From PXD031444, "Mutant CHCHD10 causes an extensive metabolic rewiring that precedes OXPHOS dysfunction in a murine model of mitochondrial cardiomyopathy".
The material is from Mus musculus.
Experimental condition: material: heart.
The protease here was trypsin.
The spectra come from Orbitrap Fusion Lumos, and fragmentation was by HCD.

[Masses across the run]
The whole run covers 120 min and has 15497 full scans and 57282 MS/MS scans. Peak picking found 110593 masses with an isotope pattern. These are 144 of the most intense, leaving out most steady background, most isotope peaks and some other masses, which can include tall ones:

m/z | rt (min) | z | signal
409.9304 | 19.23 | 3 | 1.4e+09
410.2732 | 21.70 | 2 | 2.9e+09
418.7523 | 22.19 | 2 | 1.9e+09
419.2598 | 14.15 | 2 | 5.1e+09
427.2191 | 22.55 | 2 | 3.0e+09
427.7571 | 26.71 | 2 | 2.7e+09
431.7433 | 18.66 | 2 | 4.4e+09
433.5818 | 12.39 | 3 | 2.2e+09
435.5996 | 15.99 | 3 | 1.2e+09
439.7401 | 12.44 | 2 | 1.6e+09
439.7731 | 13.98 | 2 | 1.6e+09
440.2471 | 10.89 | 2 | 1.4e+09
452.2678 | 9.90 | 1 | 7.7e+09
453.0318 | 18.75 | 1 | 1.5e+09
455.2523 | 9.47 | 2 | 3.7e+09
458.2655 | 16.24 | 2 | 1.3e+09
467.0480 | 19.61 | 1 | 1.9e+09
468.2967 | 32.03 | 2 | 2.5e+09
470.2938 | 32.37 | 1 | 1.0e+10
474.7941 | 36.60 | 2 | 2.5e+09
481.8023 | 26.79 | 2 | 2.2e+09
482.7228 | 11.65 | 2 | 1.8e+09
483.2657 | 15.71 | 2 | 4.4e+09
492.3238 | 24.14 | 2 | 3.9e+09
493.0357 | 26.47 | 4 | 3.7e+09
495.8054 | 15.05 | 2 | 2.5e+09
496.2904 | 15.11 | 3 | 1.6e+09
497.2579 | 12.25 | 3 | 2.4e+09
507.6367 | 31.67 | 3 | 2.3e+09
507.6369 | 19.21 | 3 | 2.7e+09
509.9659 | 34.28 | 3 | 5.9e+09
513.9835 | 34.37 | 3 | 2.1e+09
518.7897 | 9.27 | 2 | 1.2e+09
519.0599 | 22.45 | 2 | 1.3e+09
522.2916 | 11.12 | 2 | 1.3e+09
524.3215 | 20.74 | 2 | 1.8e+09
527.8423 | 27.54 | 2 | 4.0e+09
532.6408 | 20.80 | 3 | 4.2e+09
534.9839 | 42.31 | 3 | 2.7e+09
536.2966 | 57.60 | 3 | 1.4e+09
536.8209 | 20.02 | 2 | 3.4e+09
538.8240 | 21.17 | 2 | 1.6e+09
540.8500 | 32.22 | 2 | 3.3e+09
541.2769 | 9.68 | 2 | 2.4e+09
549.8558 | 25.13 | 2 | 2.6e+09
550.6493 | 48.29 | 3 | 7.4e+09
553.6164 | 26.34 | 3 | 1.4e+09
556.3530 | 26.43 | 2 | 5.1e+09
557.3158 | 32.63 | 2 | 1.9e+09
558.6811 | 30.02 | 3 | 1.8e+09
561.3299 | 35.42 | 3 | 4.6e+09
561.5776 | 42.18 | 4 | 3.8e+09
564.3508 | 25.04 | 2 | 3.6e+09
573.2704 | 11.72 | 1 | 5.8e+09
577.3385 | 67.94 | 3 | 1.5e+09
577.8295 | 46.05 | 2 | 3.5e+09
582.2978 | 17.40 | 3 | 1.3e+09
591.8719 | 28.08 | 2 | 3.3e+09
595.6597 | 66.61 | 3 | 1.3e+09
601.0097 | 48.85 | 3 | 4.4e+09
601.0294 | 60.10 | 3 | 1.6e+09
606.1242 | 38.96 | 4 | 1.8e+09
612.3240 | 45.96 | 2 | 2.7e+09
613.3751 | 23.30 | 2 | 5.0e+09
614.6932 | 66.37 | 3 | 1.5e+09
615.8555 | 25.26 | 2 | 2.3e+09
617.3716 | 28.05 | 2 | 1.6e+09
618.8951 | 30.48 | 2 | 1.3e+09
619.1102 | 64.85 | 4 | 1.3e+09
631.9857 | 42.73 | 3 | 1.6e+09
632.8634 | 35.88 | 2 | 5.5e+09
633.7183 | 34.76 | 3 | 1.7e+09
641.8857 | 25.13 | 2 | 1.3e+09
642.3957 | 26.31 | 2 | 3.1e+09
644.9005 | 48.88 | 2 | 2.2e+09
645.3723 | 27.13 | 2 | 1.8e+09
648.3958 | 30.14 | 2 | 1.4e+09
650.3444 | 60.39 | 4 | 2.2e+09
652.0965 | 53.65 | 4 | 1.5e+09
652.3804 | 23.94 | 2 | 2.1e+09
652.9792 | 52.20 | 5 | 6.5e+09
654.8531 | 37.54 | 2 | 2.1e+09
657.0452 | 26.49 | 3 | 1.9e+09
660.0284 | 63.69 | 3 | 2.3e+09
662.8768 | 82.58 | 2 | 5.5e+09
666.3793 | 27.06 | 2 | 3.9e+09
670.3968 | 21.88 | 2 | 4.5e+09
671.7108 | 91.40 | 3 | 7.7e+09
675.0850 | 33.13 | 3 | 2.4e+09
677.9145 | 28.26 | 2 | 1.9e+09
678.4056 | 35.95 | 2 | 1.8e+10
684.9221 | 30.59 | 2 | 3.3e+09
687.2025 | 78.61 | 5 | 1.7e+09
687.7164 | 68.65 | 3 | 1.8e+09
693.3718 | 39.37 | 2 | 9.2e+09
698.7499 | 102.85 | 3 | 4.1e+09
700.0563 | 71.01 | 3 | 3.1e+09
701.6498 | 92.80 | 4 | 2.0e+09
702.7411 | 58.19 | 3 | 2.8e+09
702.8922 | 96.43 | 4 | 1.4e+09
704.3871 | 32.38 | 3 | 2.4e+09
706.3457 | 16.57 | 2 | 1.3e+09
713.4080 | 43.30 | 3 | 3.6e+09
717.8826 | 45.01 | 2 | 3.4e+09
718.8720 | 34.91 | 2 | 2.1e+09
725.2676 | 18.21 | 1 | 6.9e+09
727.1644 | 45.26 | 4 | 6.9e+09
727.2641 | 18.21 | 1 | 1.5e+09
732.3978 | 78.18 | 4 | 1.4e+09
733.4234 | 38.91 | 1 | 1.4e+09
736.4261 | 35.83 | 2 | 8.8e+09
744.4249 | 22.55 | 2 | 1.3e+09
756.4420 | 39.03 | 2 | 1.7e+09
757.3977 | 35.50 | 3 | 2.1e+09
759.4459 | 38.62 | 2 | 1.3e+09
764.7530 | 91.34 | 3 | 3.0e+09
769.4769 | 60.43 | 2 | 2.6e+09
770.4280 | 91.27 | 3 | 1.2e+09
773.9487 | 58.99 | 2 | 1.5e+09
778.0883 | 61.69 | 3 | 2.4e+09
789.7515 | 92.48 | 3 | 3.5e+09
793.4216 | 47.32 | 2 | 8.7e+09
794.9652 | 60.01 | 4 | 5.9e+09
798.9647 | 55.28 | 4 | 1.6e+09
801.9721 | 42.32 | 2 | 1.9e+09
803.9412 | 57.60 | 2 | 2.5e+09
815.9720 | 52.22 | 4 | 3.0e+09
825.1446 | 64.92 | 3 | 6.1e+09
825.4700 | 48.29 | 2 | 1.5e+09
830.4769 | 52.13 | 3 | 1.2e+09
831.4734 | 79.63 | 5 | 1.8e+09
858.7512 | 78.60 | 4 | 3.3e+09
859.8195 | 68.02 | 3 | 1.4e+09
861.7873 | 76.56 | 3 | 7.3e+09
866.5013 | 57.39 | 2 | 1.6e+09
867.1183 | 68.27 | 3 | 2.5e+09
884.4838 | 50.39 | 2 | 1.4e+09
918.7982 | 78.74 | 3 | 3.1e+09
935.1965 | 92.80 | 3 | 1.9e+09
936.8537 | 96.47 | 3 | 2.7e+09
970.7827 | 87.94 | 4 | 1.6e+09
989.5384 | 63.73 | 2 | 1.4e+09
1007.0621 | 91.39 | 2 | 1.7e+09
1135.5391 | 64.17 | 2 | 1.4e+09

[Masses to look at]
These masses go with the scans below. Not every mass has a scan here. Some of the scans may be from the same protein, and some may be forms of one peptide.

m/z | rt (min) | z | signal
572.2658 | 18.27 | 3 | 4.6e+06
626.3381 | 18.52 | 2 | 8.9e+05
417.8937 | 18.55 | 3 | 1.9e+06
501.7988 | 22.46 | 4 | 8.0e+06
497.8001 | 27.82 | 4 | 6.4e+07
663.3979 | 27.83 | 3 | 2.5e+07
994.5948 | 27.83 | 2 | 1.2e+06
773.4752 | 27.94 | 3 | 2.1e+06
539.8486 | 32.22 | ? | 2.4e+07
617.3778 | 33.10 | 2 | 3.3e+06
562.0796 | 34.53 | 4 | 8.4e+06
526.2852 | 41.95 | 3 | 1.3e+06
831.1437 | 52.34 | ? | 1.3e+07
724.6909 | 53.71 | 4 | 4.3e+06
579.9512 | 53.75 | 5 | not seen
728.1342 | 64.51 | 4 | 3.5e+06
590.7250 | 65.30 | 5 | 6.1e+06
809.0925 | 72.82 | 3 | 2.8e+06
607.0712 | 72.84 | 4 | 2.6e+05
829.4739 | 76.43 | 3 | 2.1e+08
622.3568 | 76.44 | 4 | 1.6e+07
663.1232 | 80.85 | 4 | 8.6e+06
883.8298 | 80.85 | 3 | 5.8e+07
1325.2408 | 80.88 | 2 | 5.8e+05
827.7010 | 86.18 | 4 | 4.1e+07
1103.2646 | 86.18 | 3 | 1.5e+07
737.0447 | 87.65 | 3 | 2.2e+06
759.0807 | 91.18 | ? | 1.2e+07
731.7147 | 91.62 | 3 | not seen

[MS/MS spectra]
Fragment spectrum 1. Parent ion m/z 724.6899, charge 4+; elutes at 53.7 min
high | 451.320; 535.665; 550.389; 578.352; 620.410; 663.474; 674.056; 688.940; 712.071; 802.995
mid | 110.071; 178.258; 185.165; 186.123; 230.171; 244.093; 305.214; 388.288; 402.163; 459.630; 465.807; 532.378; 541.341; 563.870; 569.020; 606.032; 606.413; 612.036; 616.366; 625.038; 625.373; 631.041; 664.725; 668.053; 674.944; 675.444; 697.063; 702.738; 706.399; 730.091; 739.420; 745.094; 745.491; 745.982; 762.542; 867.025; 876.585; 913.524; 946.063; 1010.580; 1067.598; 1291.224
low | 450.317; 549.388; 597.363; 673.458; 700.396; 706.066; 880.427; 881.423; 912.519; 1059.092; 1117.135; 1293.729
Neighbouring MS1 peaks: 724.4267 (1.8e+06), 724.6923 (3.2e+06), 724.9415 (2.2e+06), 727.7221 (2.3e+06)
Proposed peptides:
1) VK(+304.21)LERPVIHIDQTGENVIVK(+304.21) | secure
From: Amine oxidase [flavin-containing] B (Maob, Q8BW75)
Ions assigned: immonium H (110.071), internal DQ (244.093), intact tag (305.214), internal DQTG (402.163), y1 (451.320), b9^3 (459.630), b5^2 (465.807), b2 (532.378), b11^3 (535.665), y2 (550.389), b7^2 (563.870), b12^3 (578.352), b13^3 (612.036), b8^2 (620.410), b14^3 (631.041), y3 (663.474), b15^3 (674.056), b9^2 (688.940), b16^3 (712.071), b17^3 (745.094), y4 (762.542), b11^2 (802.995), b12^2 (867.025), y5 (876.585), b14^2 (946.063), b15^2 (1010.580), b16-NH3^2 (1059.092), b16^2 (1067.598), b17^2 (1117.135)

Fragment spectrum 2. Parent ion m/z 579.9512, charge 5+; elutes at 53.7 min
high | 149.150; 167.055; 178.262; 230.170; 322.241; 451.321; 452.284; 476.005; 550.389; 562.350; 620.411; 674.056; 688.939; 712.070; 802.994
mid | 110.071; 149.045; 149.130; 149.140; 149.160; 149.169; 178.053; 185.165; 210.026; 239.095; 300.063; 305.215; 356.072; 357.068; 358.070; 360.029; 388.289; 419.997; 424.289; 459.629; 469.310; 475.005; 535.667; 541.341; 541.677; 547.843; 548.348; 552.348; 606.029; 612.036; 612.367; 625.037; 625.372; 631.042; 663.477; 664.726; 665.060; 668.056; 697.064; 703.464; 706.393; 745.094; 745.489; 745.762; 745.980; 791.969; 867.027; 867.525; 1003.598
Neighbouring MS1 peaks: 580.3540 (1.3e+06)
Same neutral mass as scan 1, at another charge and at about the same time. Recurring here: that scan's b13^3, b14^3, b15^3, b16^3, b17^3, y1, y2 and y3.
Proposed peptides:
1) VK(+304.21)LERPVIHIDQTGENVIVK(+304.21) | secure
From: Amine oxidase [flavin-containing] B (Maob, Q8BW75)
Ions assigned: immonium H (110.071), intact tag (305.215), y1 (451.321), b9^3 (459.629), b11^3 (535.667), y2 (550.389), b13^3 (612.036), b13^3 M+1 (612.367), b8^2 (620.411), b14^3 (631.042), y3 (663.477), b15^3 (674.056), b9^2 (688.939), b16^3 (712.070), b17^3 (745.094), b10^2 (745.489), b11^2 (802.994), b12^2 (867.027), b12^2 M+1 (867.525)

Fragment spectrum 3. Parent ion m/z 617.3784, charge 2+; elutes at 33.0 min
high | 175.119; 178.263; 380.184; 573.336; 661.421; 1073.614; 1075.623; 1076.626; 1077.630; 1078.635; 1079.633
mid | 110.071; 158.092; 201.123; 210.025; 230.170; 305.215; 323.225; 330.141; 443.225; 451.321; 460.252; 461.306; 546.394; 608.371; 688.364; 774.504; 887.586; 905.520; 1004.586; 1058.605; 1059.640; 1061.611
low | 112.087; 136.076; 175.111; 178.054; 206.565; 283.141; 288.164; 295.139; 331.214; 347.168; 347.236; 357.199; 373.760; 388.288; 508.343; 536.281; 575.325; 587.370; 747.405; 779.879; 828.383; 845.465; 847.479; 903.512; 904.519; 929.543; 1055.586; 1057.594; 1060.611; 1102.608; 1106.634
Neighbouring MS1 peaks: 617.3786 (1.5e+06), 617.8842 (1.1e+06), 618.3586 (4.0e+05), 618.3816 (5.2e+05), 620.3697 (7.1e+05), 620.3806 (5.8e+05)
Proposed peptides:
1) IK(+304.21)DILGDR | secure
From: Amine oxidase [flavin-containing] B (Maob, Q8BW75)
Ions assigned: immonium R-NH3 (112.087), y1-NH3 (158.092), y1 (175.119), intact tag (305.215), y3-NH3 (330.141), y3 (347.168), y4-NH3 (443.225), y4 (460.252), b2 (546.394), y5 (573.336), precursor-H2O^2 (608.371), b3 (661.421), y6 (688.364), b4 (774.504), b5 (887.586), b7 (1059.640)

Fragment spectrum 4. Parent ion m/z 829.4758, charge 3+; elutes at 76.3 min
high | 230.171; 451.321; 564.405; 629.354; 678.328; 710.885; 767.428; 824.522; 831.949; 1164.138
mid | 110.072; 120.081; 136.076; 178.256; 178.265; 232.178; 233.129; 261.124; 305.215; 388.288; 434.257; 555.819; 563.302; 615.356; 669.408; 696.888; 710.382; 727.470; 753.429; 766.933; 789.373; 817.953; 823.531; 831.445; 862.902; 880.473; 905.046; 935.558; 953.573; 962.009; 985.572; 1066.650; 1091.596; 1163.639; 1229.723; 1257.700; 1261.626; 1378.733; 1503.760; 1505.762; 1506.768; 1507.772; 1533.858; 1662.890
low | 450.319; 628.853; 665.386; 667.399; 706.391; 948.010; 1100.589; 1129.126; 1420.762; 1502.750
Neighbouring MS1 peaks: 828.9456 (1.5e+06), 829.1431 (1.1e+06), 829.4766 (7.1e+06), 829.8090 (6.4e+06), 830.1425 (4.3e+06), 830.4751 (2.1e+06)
Proposed peptides:
1) (+304.21)-EEDK(+304.21)FYLEPYLK(+304.21) | secure
From: Cytochrome b-c1 complex subunit 7 (Uqcrb, Q9D855)
Ions assigned: immonium F (120.081), immonium Y (136.076), internal PY-CO (233.129), internal PY (261.124), intact tag (305.215), b1 (434.257), y1 (451.321), b4^2 (555.819), b2 (563.302), y2 (564.405), y7^2 (615.356), b5^2 (629.354), b3 (678.328), b6^2 (710.885), y3 (727.470), b7^2 (767.428), y4 (824.522), b8^2 (831.949), b9^2 (880.473), y9^2 (905.046), y5-H2O (935.558), y5 (953.573), b10^2 (962.009), y6 (1066.650), y7 (1229.723), b5 (1257.700), b6 (1420.762), b7 (1533.858), b8 (1662.890)

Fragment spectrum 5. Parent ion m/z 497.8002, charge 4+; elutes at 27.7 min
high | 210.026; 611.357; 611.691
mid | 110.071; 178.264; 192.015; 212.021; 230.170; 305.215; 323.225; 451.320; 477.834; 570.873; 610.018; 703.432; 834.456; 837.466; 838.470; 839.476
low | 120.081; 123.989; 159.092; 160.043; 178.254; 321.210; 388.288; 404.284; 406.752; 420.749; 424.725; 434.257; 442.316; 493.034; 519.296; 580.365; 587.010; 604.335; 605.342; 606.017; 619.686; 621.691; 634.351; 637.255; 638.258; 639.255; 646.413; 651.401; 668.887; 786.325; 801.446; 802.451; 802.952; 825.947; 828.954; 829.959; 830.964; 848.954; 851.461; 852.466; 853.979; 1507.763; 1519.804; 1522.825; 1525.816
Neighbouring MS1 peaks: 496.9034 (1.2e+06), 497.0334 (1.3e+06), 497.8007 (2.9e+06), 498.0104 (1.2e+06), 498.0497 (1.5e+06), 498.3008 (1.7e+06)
Proposed peptides:
1) (+304.21)-EREEWAK(+304.21)K(+304.21) | probable
From: Cytochrome b-c1 complex subunit 7 (Uqcrb, Q9D855)
Ions assigned: immonium W (159.092), intact tag (305.215), b4^2 (424.725), b1 (434.257), y2^2 (442.316), y1 (451.320), y3^2 (477.834), y4^2 (570.873)

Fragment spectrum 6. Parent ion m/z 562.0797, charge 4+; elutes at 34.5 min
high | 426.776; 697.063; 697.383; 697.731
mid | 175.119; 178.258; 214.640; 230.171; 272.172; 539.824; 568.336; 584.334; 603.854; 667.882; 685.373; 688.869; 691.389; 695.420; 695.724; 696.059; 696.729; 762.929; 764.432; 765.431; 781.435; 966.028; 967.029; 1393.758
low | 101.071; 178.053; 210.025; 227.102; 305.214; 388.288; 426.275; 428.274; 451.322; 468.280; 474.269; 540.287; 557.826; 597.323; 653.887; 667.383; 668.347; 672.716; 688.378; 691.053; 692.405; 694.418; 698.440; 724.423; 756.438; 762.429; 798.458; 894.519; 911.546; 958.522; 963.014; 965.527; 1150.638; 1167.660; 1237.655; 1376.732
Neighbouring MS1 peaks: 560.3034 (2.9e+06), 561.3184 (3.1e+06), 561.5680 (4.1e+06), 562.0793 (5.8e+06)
Proposed peptides:
1) (+304.21)-K(+304.21)DPEGAQILQERPR | secure
From: Ubiquinone biosynthesis protein COQ4 homolog, mitochondrial (Coq4, Q8BGB8)
Ions assigned: immonium Q (101.071), y1 (175.119), y3^2 (214.640), internal PE (227.102), y2 (272.172), intact tag (305.214), b2^2 (426.776), y3 (428.274), b4^2 (539.824), y4-NH3 (540.287), precursor-NH3^4 (557.826), b5^2 (568.336), y10^2 (584.334), b6^2 (603.854), b7^2 (667.882), y5-NH3 (668.347), y5 (685.373), y12-H2O^2 (688.378), y12-NH3^2 (688.869), y12^2 (697.383), b8^2 (724.423), y6-NH3 (781.435), y6 (798.458), y7-NH3 (894.519), y7 (911.546), y10-NH3 (1150.638), y10 (1167.660), y12-NH3 (1376.732), y12 (1393.758)

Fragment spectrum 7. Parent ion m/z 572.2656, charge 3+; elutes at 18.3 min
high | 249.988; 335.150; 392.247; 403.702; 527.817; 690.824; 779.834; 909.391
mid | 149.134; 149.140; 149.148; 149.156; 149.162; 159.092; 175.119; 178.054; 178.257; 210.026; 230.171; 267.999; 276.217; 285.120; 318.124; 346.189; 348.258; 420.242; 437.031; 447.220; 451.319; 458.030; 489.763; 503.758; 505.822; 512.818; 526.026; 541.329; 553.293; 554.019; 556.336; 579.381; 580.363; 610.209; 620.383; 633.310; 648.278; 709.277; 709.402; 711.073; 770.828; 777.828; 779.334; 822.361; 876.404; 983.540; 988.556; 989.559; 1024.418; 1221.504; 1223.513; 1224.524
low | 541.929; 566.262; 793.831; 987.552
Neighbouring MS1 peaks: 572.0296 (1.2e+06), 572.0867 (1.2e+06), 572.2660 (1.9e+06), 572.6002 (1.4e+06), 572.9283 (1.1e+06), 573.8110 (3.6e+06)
Proposed peptides:
1) (+304.21)-DRDDSLVC(+57.02)DC(+57.02)R | secure
From: Netrin-1 (Ntn1, O09118)
Ions assigned: y1 (175.119), y2-NH3 (318.124), y2 (335.150), b3^2 (346.189), a1 (392.247), b4^2 (403.702), b1 (420.242), b5^2 (447.220), b6^2 (503.758), b7^2 (553.293), precursor-H2O^3 (566.262), y4 (610.209), b8^2 (633.310), y10^2 (648.278), b9^2 (690.824), y5 (709.277), y6 (822.361), b5-NH3 (876.404), y7 (909.391), y8 (1024.418)

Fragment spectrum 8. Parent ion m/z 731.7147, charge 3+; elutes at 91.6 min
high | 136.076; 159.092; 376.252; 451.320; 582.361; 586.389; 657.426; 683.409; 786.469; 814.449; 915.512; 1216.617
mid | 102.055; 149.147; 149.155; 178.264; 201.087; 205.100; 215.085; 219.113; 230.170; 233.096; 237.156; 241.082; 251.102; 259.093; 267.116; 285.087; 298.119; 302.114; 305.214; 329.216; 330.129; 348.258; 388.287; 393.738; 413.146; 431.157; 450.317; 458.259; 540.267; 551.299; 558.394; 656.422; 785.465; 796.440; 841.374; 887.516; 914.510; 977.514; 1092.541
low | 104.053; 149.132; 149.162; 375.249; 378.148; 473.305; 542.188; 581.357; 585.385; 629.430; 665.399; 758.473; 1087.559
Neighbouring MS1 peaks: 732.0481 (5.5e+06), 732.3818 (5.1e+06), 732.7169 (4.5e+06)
Proposed peptides:
1) (+304.21)-APLAEEWDYMTMK(+304.21) | secure
From: Amine oxidase [flavin-containing] B (Maob, Q8BW75)
Ions assigned: immonium E (102.055), immonium M (104.053), immonium Y (136.076), immonium W (159.092), internal AE (201.087), internal MT-CO (205.100), internal MT-H2O (215.085), internal MT (233.096), internal EE-H2O (241.082), internal EE (259.093), internal WD (302.114), intact tag (305.214), internal AEE (330.129), a1 (348.258), b1 (376.252), internal EWD-H2O (413.146), internal EWD (431.157), y1 (451.320), b2 (473.305), internal PLAEE (540.267), a3 (558.394), y2 (582.361), b3 (586.389), a4 (629.430), b4 (657.426), y3-H2O (665.399), y3 (683.409), a5 (758.473), b5 (786.469), y4-H2O (796.440), y4 (814.449), a6 (887.516), b6 (915.512), y5 (977.514), y6 (1092.541), b8 (1216.617)

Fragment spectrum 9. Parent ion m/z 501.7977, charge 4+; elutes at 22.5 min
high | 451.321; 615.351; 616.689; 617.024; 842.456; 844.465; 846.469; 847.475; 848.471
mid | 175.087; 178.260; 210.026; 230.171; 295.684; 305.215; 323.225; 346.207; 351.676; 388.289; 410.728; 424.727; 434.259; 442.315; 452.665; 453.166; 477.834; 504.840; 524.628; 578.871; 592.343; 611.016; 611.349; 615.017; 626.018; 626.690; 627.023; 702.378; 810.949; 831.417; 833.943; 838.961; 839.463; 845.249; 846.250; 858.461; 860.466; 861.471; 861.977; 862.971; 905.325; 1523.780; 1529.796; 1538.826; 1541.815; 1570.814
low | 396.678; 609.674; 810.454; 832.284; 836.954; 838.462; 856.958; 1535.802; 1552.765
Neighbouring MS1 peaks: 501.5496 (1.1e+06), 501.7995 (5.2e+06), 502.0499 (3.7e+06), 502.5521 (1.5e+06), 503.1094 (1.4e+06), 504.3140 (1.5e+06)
Proposed peptides:
1) (+304.21)-EREEW(+15.99)AK(+304.21)K(+304.21) | uncertain
From: Cytochrome b-c1 complex subunit 7 (Uqcrb, Q9D855), if the peptide is right
Ions assigned: b2^2 (295.684), intact tag (305.215), b4^2 (424.727), b1 (434.259), y2^2 (442.315), y1 (451.321), y3^2 (477.834), y4^2 (578.871), b3-NH3 (702.378), b4-NH3 (831.417)

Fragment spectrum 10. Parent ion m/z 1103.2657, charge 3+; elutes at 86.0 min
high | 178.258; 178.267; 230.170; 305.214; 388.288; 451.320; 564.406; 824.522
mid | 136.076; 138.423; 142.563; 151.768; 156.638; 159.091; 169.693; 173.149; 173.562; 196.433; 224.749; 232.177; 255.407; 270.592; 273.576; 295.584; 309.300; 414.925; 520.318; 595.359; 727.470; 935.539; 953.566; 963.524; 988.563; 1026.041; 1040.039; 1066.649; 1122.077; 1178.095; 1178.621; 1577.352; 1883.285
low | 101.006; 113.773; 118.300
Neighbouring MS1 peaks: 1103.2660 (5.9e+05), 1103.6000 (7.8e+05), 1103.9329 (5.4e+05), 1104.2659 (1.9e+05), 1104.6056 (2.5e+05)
Compared with scan 4, this peptide measures about 821.37 Da heavier. Recurring here: that scan's y1, y2, y3, y4, y5 and y6. Moved by the same mass, divided by the ion's charge: scan 4's b5^2 to 1040.039 (b11^2 here).
Proposed peptides:
1) DQWTK(+304.21)YEEDK(+304.21)FYLEPYLK(+304.21) | probable
From: Cytochrome b-c1 complex subunit 7 (Uqcrb, Q9D855)
Ions assigned: immonium Y (136.076), immonium W (159.091), intact tag (305.214), y1 (451.320), y2 (564.406), y3 (727.470), y4 (824.522), y5 (953.566), b5 (963.524), b11^2 (1040.039), y6 (1066.649)

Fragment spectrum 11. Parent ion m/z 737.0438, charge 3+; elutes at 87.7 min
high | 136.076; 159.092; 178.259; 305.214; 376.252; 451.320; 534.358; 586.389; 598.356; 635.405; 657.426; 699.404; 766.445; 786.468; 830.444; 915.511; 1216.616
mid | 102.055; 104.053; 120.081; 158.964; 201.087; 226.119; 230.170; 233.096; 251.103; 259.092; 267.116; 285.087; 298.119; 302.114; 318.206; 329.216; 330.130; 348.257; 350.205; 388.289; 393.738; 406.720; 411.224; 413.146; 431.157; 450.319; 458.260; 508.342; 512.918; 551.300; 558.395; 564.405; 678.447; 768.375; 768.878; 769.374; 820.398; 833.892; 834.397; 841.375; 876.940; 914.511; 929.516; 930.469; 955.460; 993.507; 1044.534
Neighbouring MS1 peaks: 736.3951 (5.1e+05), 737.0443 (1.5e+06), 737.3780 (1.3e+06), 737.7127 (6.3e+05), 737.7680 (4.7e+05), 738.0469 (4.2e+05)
Compared with scan 8, the neutral mass is about 15.99 Da heavier. Recurring here: that scan's b1, b3, b4, b5, b6, b8 and y1. Moved by the same mass: scan 8's y2 to 598.356, y3 to 699.404, y4 to 830.444, y5 to 993.507.
Proposed peptides:
1) (+304.21)-APLAEEWDYMTM(+15.99)K(+304.21) | secure
From: Amine oxidase [flavin-containing] B (Maob, Q8BW75)
Ions assigned: immonium E (102.055), immonium M (104.053), immonium Y (136.076), immonium W (159.092), internal AE (201.087), internal MT (233.096), internal EE (259.092), internal WD (302.114), intact tag (305.214), y3-CH4SO^2 (318.206), internal AEE (330.130), a1 (348.257), y3^2 (350.205), b1 (376.252), y4-H2O^2 (406.720), internal PLAE (411.224), internal EWD-H2O (413.146), internal EWD (431.157), y1 (451.320), y2-CH4SO (534.358), a3 (558.395), b3 (586.389), y2 (598.356), y3-CH4SO (635.405), b4 (657.426), y3 (699.404), y4-CH4SO (766.445), b5 (786.468), y4 (830.444), b6 (915.511), y5 (993.507), y6-CH4SO (1044.534), b8 (1216.616)

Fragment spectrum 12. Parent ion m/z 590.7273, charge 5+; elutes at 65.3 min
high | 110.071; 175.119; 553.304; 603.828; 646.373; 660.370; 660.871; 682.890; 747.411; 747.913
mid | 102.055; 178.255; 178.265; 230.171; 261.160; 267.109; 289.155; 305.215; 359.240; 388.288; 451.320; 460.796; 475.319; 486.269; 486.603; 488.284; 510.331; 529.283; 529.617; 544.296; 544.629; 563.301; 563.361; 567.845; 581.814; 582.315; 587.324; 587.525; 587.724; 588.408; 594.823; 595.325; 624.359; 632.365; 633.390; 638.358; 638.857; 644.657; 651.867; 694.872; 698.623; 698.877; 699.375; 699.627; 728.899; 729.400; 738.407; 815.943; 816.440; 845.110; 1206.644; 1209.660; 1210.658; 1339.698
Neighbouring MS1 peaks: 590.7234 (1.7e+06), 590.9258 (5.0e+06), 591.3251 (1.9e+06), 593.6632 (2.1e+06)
Proposed peptides:
1) (+304.21)-LGLMRDDTLHETEDVK(+304.21)EAIR | secure
From: Cytochrome b-c1 complex subunit 7 (Uqcrb, Q9D855)
Ions assigned: immonium E (102.055), immonium H (110.071), y1 (175.119), internal HE (267.109), intact tag (305.215), y3 (359.240), y5^2 (460.796), b2 (475.319), b10^3 (486.269), b10^3 M+1 (486.603), y4 (488.284), y6^2 (510.331), b11^3 (529.283), b11^3 M+1 (529.617), y11^3 (544.296), y11^3 M+1 (544.629), b7^2 (553.304), y7^2 (567.845), precursor-NH3^5 (587.324), precursor-NH3^5 M+1 (587.525), precursor-NH3^5 M+2 (587.724), b3 (588.408), b8-H2O^2 (594.823), b8-H2O^2 M+1 (595.325), b8^2 (603.828), y8^2 (632.365), internal K(+304.21)EA (633.390), b9^2 (660.370), b9^2 M+1 (660.871), y9^2 (682.890), b10^2 (728.899), b10^2 M+1 (729.400), y10-H2O^2 (738.407), y10^2 (747.411), y10^2 M+1 (747.913), y11^2 (815.943), y11^2 M+1 (816.440), b8 (1206.644)

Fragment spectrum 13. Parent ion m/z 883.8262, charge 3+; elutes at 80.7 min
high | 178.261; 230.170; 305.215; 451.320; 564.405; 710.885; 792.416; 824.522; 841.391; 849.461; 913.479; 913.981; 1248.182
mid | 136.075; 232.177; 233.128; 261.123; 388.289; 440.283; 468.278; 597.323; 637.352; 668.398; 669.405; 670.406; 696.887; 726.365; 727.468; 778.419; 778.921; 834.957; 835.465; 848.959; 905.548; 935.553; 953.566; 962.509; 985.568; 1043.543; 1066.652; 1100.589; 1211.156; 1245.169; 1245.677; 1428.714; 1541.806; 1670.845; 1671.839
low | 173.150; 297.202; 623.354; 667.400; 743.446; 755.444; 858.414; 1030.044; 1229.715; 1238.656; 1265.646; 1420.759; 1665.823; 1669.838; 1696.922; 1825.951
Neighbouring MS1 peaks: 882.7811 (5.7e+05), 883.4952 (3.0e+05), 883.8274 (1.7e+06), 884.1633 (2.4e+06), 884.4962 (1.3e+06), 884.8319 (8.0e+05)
Relative to scan 4, the neutral mass is about 163.05 Da heavier. The peaks in common include scan 4's y1, y2, y3, y4, y5, y6 and y7. Shifted by that mass, divided by the ion's charge: that scan's b1 to 597.323 (b2 here), b2 to 726.365 (b3 here), b3 to 841.391 (b4 here), b4^2 to 637.352 (b5^2 here), b5 to 1420.759 (b6 here).
Proposed peptides:
1) (+304.21)-YEEDK(+304.21)FYLEPYLK(+304.21) | secure
From: Cytochrome b-c1 complex subunit 7 (Uqcrb, Q9D855)
Ions assigned: immonium Y (136.075), internal PY-CO (233.128), internal PY (261.123), intact tag (305.215), a1 (440.283), y1 (451.320), b1 (468.278), y2 (564.405), b2 (597.323), b5^2 (637.352), b6^2 (710.885), b3 (726.365), y3 (727.468), internal K(+304.21)FY (743.446), b7^2 (792.416), y4 (824.522), b4 (841.391), b8^2 (848.959), b8^2 M+1 (849.461), b9^2 (913.479), b9^2 M+1 (913.981), y5-H2O (935.553), y5 (953.566), b11^2 (1043.543), y6 (1066.652), y7 (1229.715), b6 (1420.759), b8 (1696.922), b9 (1825.951)

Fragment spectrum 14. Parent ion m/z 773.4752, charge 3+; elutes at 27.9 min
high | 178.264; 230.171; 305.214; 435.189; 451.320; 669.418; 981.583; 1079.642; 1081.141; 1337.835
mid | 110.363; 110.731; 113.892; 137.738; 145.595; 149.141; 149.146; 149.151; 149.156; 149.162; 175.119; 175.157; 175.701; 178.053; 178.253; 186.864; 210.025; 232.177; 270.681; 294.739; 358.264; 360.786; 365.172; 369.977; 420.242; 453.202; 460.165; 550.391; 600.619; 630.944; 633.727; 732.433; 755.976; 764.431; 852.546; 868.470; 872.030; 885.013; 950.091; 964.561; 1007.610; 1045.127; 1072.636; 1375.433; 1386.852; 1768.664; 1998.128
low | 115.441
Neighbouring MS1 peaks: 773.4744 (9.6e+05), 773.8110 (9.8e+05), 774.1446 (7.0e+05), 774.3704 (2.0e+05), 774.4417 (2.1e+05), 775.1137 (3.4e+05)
Proposed peptides:
1) (+304.21)-DK(+304.21)EPK(+304.21)EEVK(+304.21) | secure
From: Caldesmon 1 (Cald1, E9QA15)
Ions assigned: intact tag (305.214), b1 (420.242), y1 (451.320), y2 (550.391), y8^3 (633.727), y6^2 (669.418), b5^2 (755.976), b2 (852.546), b7^2 (885.013), y8^2 (950.091), b3-NH3 (964.561), b3 (981.583), y6 (1337.835)

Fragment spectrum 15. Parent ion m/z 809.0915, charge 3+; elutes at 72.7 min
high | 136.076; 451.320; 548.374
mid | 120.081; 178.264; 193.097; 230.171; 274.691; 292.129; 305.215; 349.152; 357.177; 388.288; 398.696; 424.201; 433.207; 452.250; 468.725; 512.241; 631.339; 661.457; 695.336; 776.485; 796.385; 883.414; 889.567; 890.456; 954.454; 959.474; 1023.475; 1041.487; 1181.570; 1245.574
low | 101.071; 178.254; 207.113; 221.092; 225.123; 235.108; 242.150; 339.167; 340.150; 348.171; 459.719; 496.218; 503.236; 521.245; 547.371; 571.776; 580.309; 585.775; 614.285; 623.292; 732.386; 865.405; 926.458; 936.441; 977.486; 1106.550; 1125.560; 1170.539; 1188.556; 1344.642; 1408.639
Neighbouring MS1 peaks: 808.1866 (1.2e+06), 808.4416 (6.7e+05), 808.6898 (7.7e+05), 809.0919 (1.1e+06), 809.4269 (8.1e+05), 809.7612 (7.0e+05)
Proposed peptides:
1) (+304.21)-M(+15.99)QDTSASFGYQLDLPK(+304.21) | secure
From: Mitochondrial import receptor subunit TOM40 homolog (Tomm40, Q9QYA2)
Ions assigned: immonium Q (101.071), immonium F (120.081), immonium Y (136.076), internal GY-CO (193.097), internal SF-CO (207.113), internal GY (221.092), internal SF (235.108), internal QL (242.150), y2^2 (274.691), internal YQ (292.129), intact tag (305.215), internal GYQ (349.152), internal QLD (357.177), y1 (451.320), b1 (452.250), internal FGYQ (496.218), y2 (548.374), b2 (580.309), b3-CH4SO (631.339), y3 (661.457), b3 (695.336), b4-CH4SO (732.386), y4 (776.485), b4 (796.385), b5-H2O (865.405), b5 (883.414), y5 (889.567), b6-CH4SO (890.456), a6 (926.458), b6-H2O (936.441), b6 (954.454), b7-CH4SO (977.486), b7-H2O (1023.475), b7 (1041.487), b8-H2O (1170.539), b9-CH4SO (1181.570), b8 (1188.556), b9 (1245.574), b10-CH4SO (1344.642), b10 (1408.639)

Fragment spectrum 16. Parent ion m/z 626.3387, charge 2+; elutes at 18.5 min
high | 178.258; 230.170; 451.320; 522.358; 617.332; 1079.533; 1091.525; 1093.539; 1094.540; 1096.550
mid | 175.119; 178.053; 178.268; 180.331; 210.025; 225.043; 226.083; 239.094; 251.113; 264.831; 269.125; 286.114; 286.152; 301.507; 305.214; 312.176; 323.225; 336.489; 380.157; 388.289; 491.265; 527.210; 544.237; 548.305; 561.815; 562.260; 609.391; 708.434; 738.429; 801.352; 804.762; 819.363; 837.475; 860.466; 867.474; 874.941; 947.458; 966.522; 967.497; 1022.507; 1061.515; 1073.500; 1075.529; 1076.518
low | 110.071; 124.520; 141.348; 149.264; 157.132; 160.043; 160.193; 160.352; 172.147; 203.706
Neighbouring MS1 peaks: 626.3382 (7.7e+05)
Proposed peptides:
1) EREEWAK(+304.21) | secure
From: Cytochrome b-c1 complex subunit 7 (Uqcrb, Q9D855)
Ions assigned: b2-NH3 (269.125), b2 (286.152), intact tag (305.214), y1 (451.320), y2 (522.358), b4-NH3 (527.210), b4 (544.237), y6^2 (561.815), precursor-H2O^2 (617.332), y3 (708.434), b6 (801.352), y4 (837.475), y5 (966.522)

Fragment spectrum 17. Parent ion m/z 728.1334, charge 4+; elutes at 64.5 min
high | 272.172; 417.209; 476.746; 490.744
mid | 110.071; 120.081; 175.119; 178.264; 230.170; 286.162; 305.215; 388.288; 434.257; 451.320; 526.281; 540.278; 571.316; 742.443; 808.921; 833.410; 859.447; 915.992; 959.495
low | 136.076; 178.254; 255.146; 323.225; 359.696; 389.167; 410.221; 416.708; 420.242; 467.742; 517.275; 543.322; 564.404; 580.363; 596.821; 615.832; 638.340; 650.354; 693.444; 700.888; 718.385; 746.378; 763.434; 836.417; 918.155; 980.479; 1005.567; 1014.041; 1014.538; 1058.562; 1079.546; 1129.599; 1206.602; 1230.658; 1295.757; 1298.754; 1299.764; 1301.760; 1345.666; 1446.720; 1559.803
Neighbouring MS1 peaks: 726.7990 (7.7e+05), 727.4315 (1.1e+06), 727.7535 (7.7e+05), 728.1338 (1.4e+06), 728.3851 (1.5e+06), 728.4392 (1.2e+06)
Proposed peptides:
1) (+304.21)-EHFDFVLTSEAVGC(+57.02)PK(+304.21)PDPR | secure
From: Haloacid dehalogenase-like hydrolase domain-containing protein 3 (Hdhd3, Q9CYW4)
Ions assigned: immonium H (110.071), immonium F (120.081), y1 (175.119), y2-NH3 (255.146), y2 (272.172), b2^2 (286.162), intact tag (305.215), b3^2 (359.696), internal TSEA (389.167), b4^2 (417.209), b1 (434.257), b5^2 (490.744), b6^2 (540.278), a2 (543.322), b2 (571.316), b7^2 (596.821), y8^2 (615.832), b8-H2O^2 (638.340), y10^2 (700.888), b3 (718.385), internal PK(+304.21)PD (742.443), b10-H2O^2 (746.378), y12^2 (808.921), b4 (833.410), y13^2 (859.447), y14^2 (915.992), b5 (980.479), b6 (1079.546), y8 (1230.658)
Apparently also in the isolation window: (+304.21)-DMVILEK(+304.21)/2 at m/z 728.44, with y1 (451.320), y2 (580.363), b3 (650.354), y3 (693.444), b4 (763.434), b6 (1005.567)

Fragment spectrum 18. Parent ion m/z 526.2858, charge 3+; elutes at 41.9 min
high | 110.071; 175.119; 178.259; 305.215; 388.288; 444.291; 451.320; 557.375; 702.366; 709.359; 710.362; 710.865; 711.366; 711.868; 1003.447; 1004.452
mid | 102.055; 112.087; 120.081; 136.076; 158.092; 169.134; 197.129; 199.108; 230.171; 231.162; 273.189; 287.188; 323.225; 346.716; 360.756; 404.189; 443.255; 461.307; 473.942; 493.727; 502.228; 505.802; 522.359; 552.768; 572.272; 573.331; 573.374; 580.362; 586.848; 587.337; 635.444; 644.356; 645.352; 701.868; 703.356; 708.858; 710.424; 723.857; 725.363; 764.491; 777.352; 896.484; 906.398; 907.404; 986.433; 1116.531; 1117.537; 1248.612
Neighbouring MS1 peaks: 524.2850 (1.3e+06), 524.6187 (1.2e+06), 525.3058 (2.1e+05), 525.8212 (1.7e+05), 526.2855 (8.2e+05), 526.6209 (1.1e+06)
Proposed peptides:
1) (+304.21)-RLPED(-18.01)LYNDR | favoured
2) (+304.21)-RLPE(-18.01)DLYNDR | outside chance
Positional isomers that this scan does not fully resolve.
From: Cytochrome b-c1 complex subunit 7 (Uqcrb, Q9D855)
Ions assigned (first sequence): immonium E (102.055), immonium R-NH3 (112.087), immonium Y (136.076), y1-NH3 (158.092), y1 (175.119), b1^2 (231.162), intact tag (305.215), y3 (404.189), y8^2 (502.228), b6^2 (505.802), b2-NH3 (557.375), b7^2 (587.337), b8^2 (644.356), b9^2 (701.868), b9^2 M+1 (702.366), y6 (777.352), y7 (906.398), y8 (1003.447), y8 M+1 (1004.452), y9 (1116.531), y9 M+1 (1117.537)

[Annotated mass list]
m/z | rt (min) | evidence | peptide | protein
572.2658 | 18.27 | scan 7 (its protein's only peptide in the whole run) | (+304.21)-DRDDSLVC(+57.02)DC(+57.02)R | Ntn1 (rests on one peptide)
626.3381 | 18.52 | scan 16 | EREEWAK(+304.21) | Uqcrb
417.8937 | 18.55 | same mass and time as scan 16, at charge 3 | EREEWAK(+304.21) | Uqcrb
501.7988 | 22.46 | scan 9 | (+304.21)-EREEW(+15.99)AK(+304.21)K(+304.21) (only a guess) | Uqcrb, if the peptide is right
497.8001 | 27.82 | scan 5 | (+304.21)-EREEWAK(+304.21)K(+304.21) | Uqcrb
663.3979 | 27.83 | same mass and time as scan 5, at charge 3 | (+304.21)-EREEWAK(+304.21)K(+304.21) | Uqcrb
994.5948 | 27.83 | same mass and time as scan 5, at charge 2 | (+304.21)-EREEWAK(+304.21)K(+304.21) | Uqcrb
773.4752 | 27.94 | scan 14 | (+304.21)-DK(+304.21)EPK(+304.21)EEVK(+304.21) | Cald1
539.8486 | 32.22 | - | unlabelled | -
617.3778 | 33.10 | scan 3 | IK(+304.21)DILGDR | Maob
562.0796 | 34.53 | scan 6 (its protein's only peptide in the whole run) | (+304.21)-K(+304.21)DPEGAQILQERPR | Coq4 (rests on one peptide)
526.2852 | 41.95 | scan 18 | (+304.21)-RLPED(-18.01)LYNDR (site uncertain) | Uqcrb
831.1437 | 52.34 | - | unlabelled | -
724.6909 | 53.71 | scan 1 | VK(+304.21)LERPVIHIDQTGENVIVK(+304.21) | Maob
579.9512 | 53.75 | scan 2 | VK(+304.21)LERPVIHIDQTGENVIVK(+304.21) | Maob
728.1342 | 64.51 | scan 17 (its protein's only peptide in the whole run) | (+304.21)-EHFDFVLTSEAVGC(+57.02)PK(+304.21)PDPR | Hdhd3 (rests on one peptide)
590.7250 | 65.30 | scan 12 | (+304.21)-LGLMRDDTLHETEDVK(+304.21)EAIR | Uqcrb
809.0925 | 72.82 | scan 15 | (+304.21)-M(+15.99)QDTSASFGYQLDLPK(+304.21) | Tomm40
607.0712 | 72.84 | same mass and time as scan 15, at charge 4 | (+304.21)-M(+15.99)QDTSASFGYQLDLPK(+304.21) | Tomm40
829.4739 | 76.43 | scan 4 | (+304.21)-EEDK(+304.21)FYLEPYLK(+304.21) | Uqcrb
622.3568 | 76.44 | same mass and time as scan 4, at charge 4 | (+304.21)-EEDK(+304.21)FYLEPYLK(+304.21) | Uqcrb
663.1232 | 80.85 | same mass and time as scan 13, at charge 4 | (+304.21)-YEEDK(+304.21)FYLEPYLK(+304.21) | Uqcrb
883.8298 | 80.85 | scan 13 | (+304.21)-YEEDK(+304.21)FYLEPYLK(+304.21) | Uqcrb
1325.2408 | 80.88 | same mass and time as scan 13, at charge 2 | (+304.21)-YEEDK(+304.21)FYLEPYLK(+304.21) | Uqcrb
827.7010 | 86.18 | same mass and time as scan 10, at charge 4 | DQWTK(+304.21)YEEDK(+304.21)FYLEPYLK(+304.21) | Uqcrb
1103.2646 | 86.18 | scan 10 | DQWTK(+304.21)YEEDK(+304.21)FYLEPYLK(+304.21) | Uqcrb
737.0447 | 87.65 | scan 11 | (+304.21)-APLAEEWDYMTM(+15.99)K(+304.21) | Maob
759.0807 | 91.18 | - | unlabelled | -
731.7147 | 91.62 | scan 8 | (+304.21)-APLAEEWDYMTMK(+304.21) | Maob

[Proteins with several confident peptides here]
- Scans 1, 2, 3, 8 and 11: 3 peptides of Amine oxidase [flavin-containing] B (Maob, Q8BW75). These scans cover residues 137-149 and 221-248 of its 520 residues.
- Scans 4, 5, 10, 12, 13, 16 and 18: 7 peptides of Cytochrome b-c1 complex subunit 7 (Uqcrb, Q9D855). These scans cover residues 30-59, 79-96 and 104-111 of its 111 residues. Scan 9 may belong here too.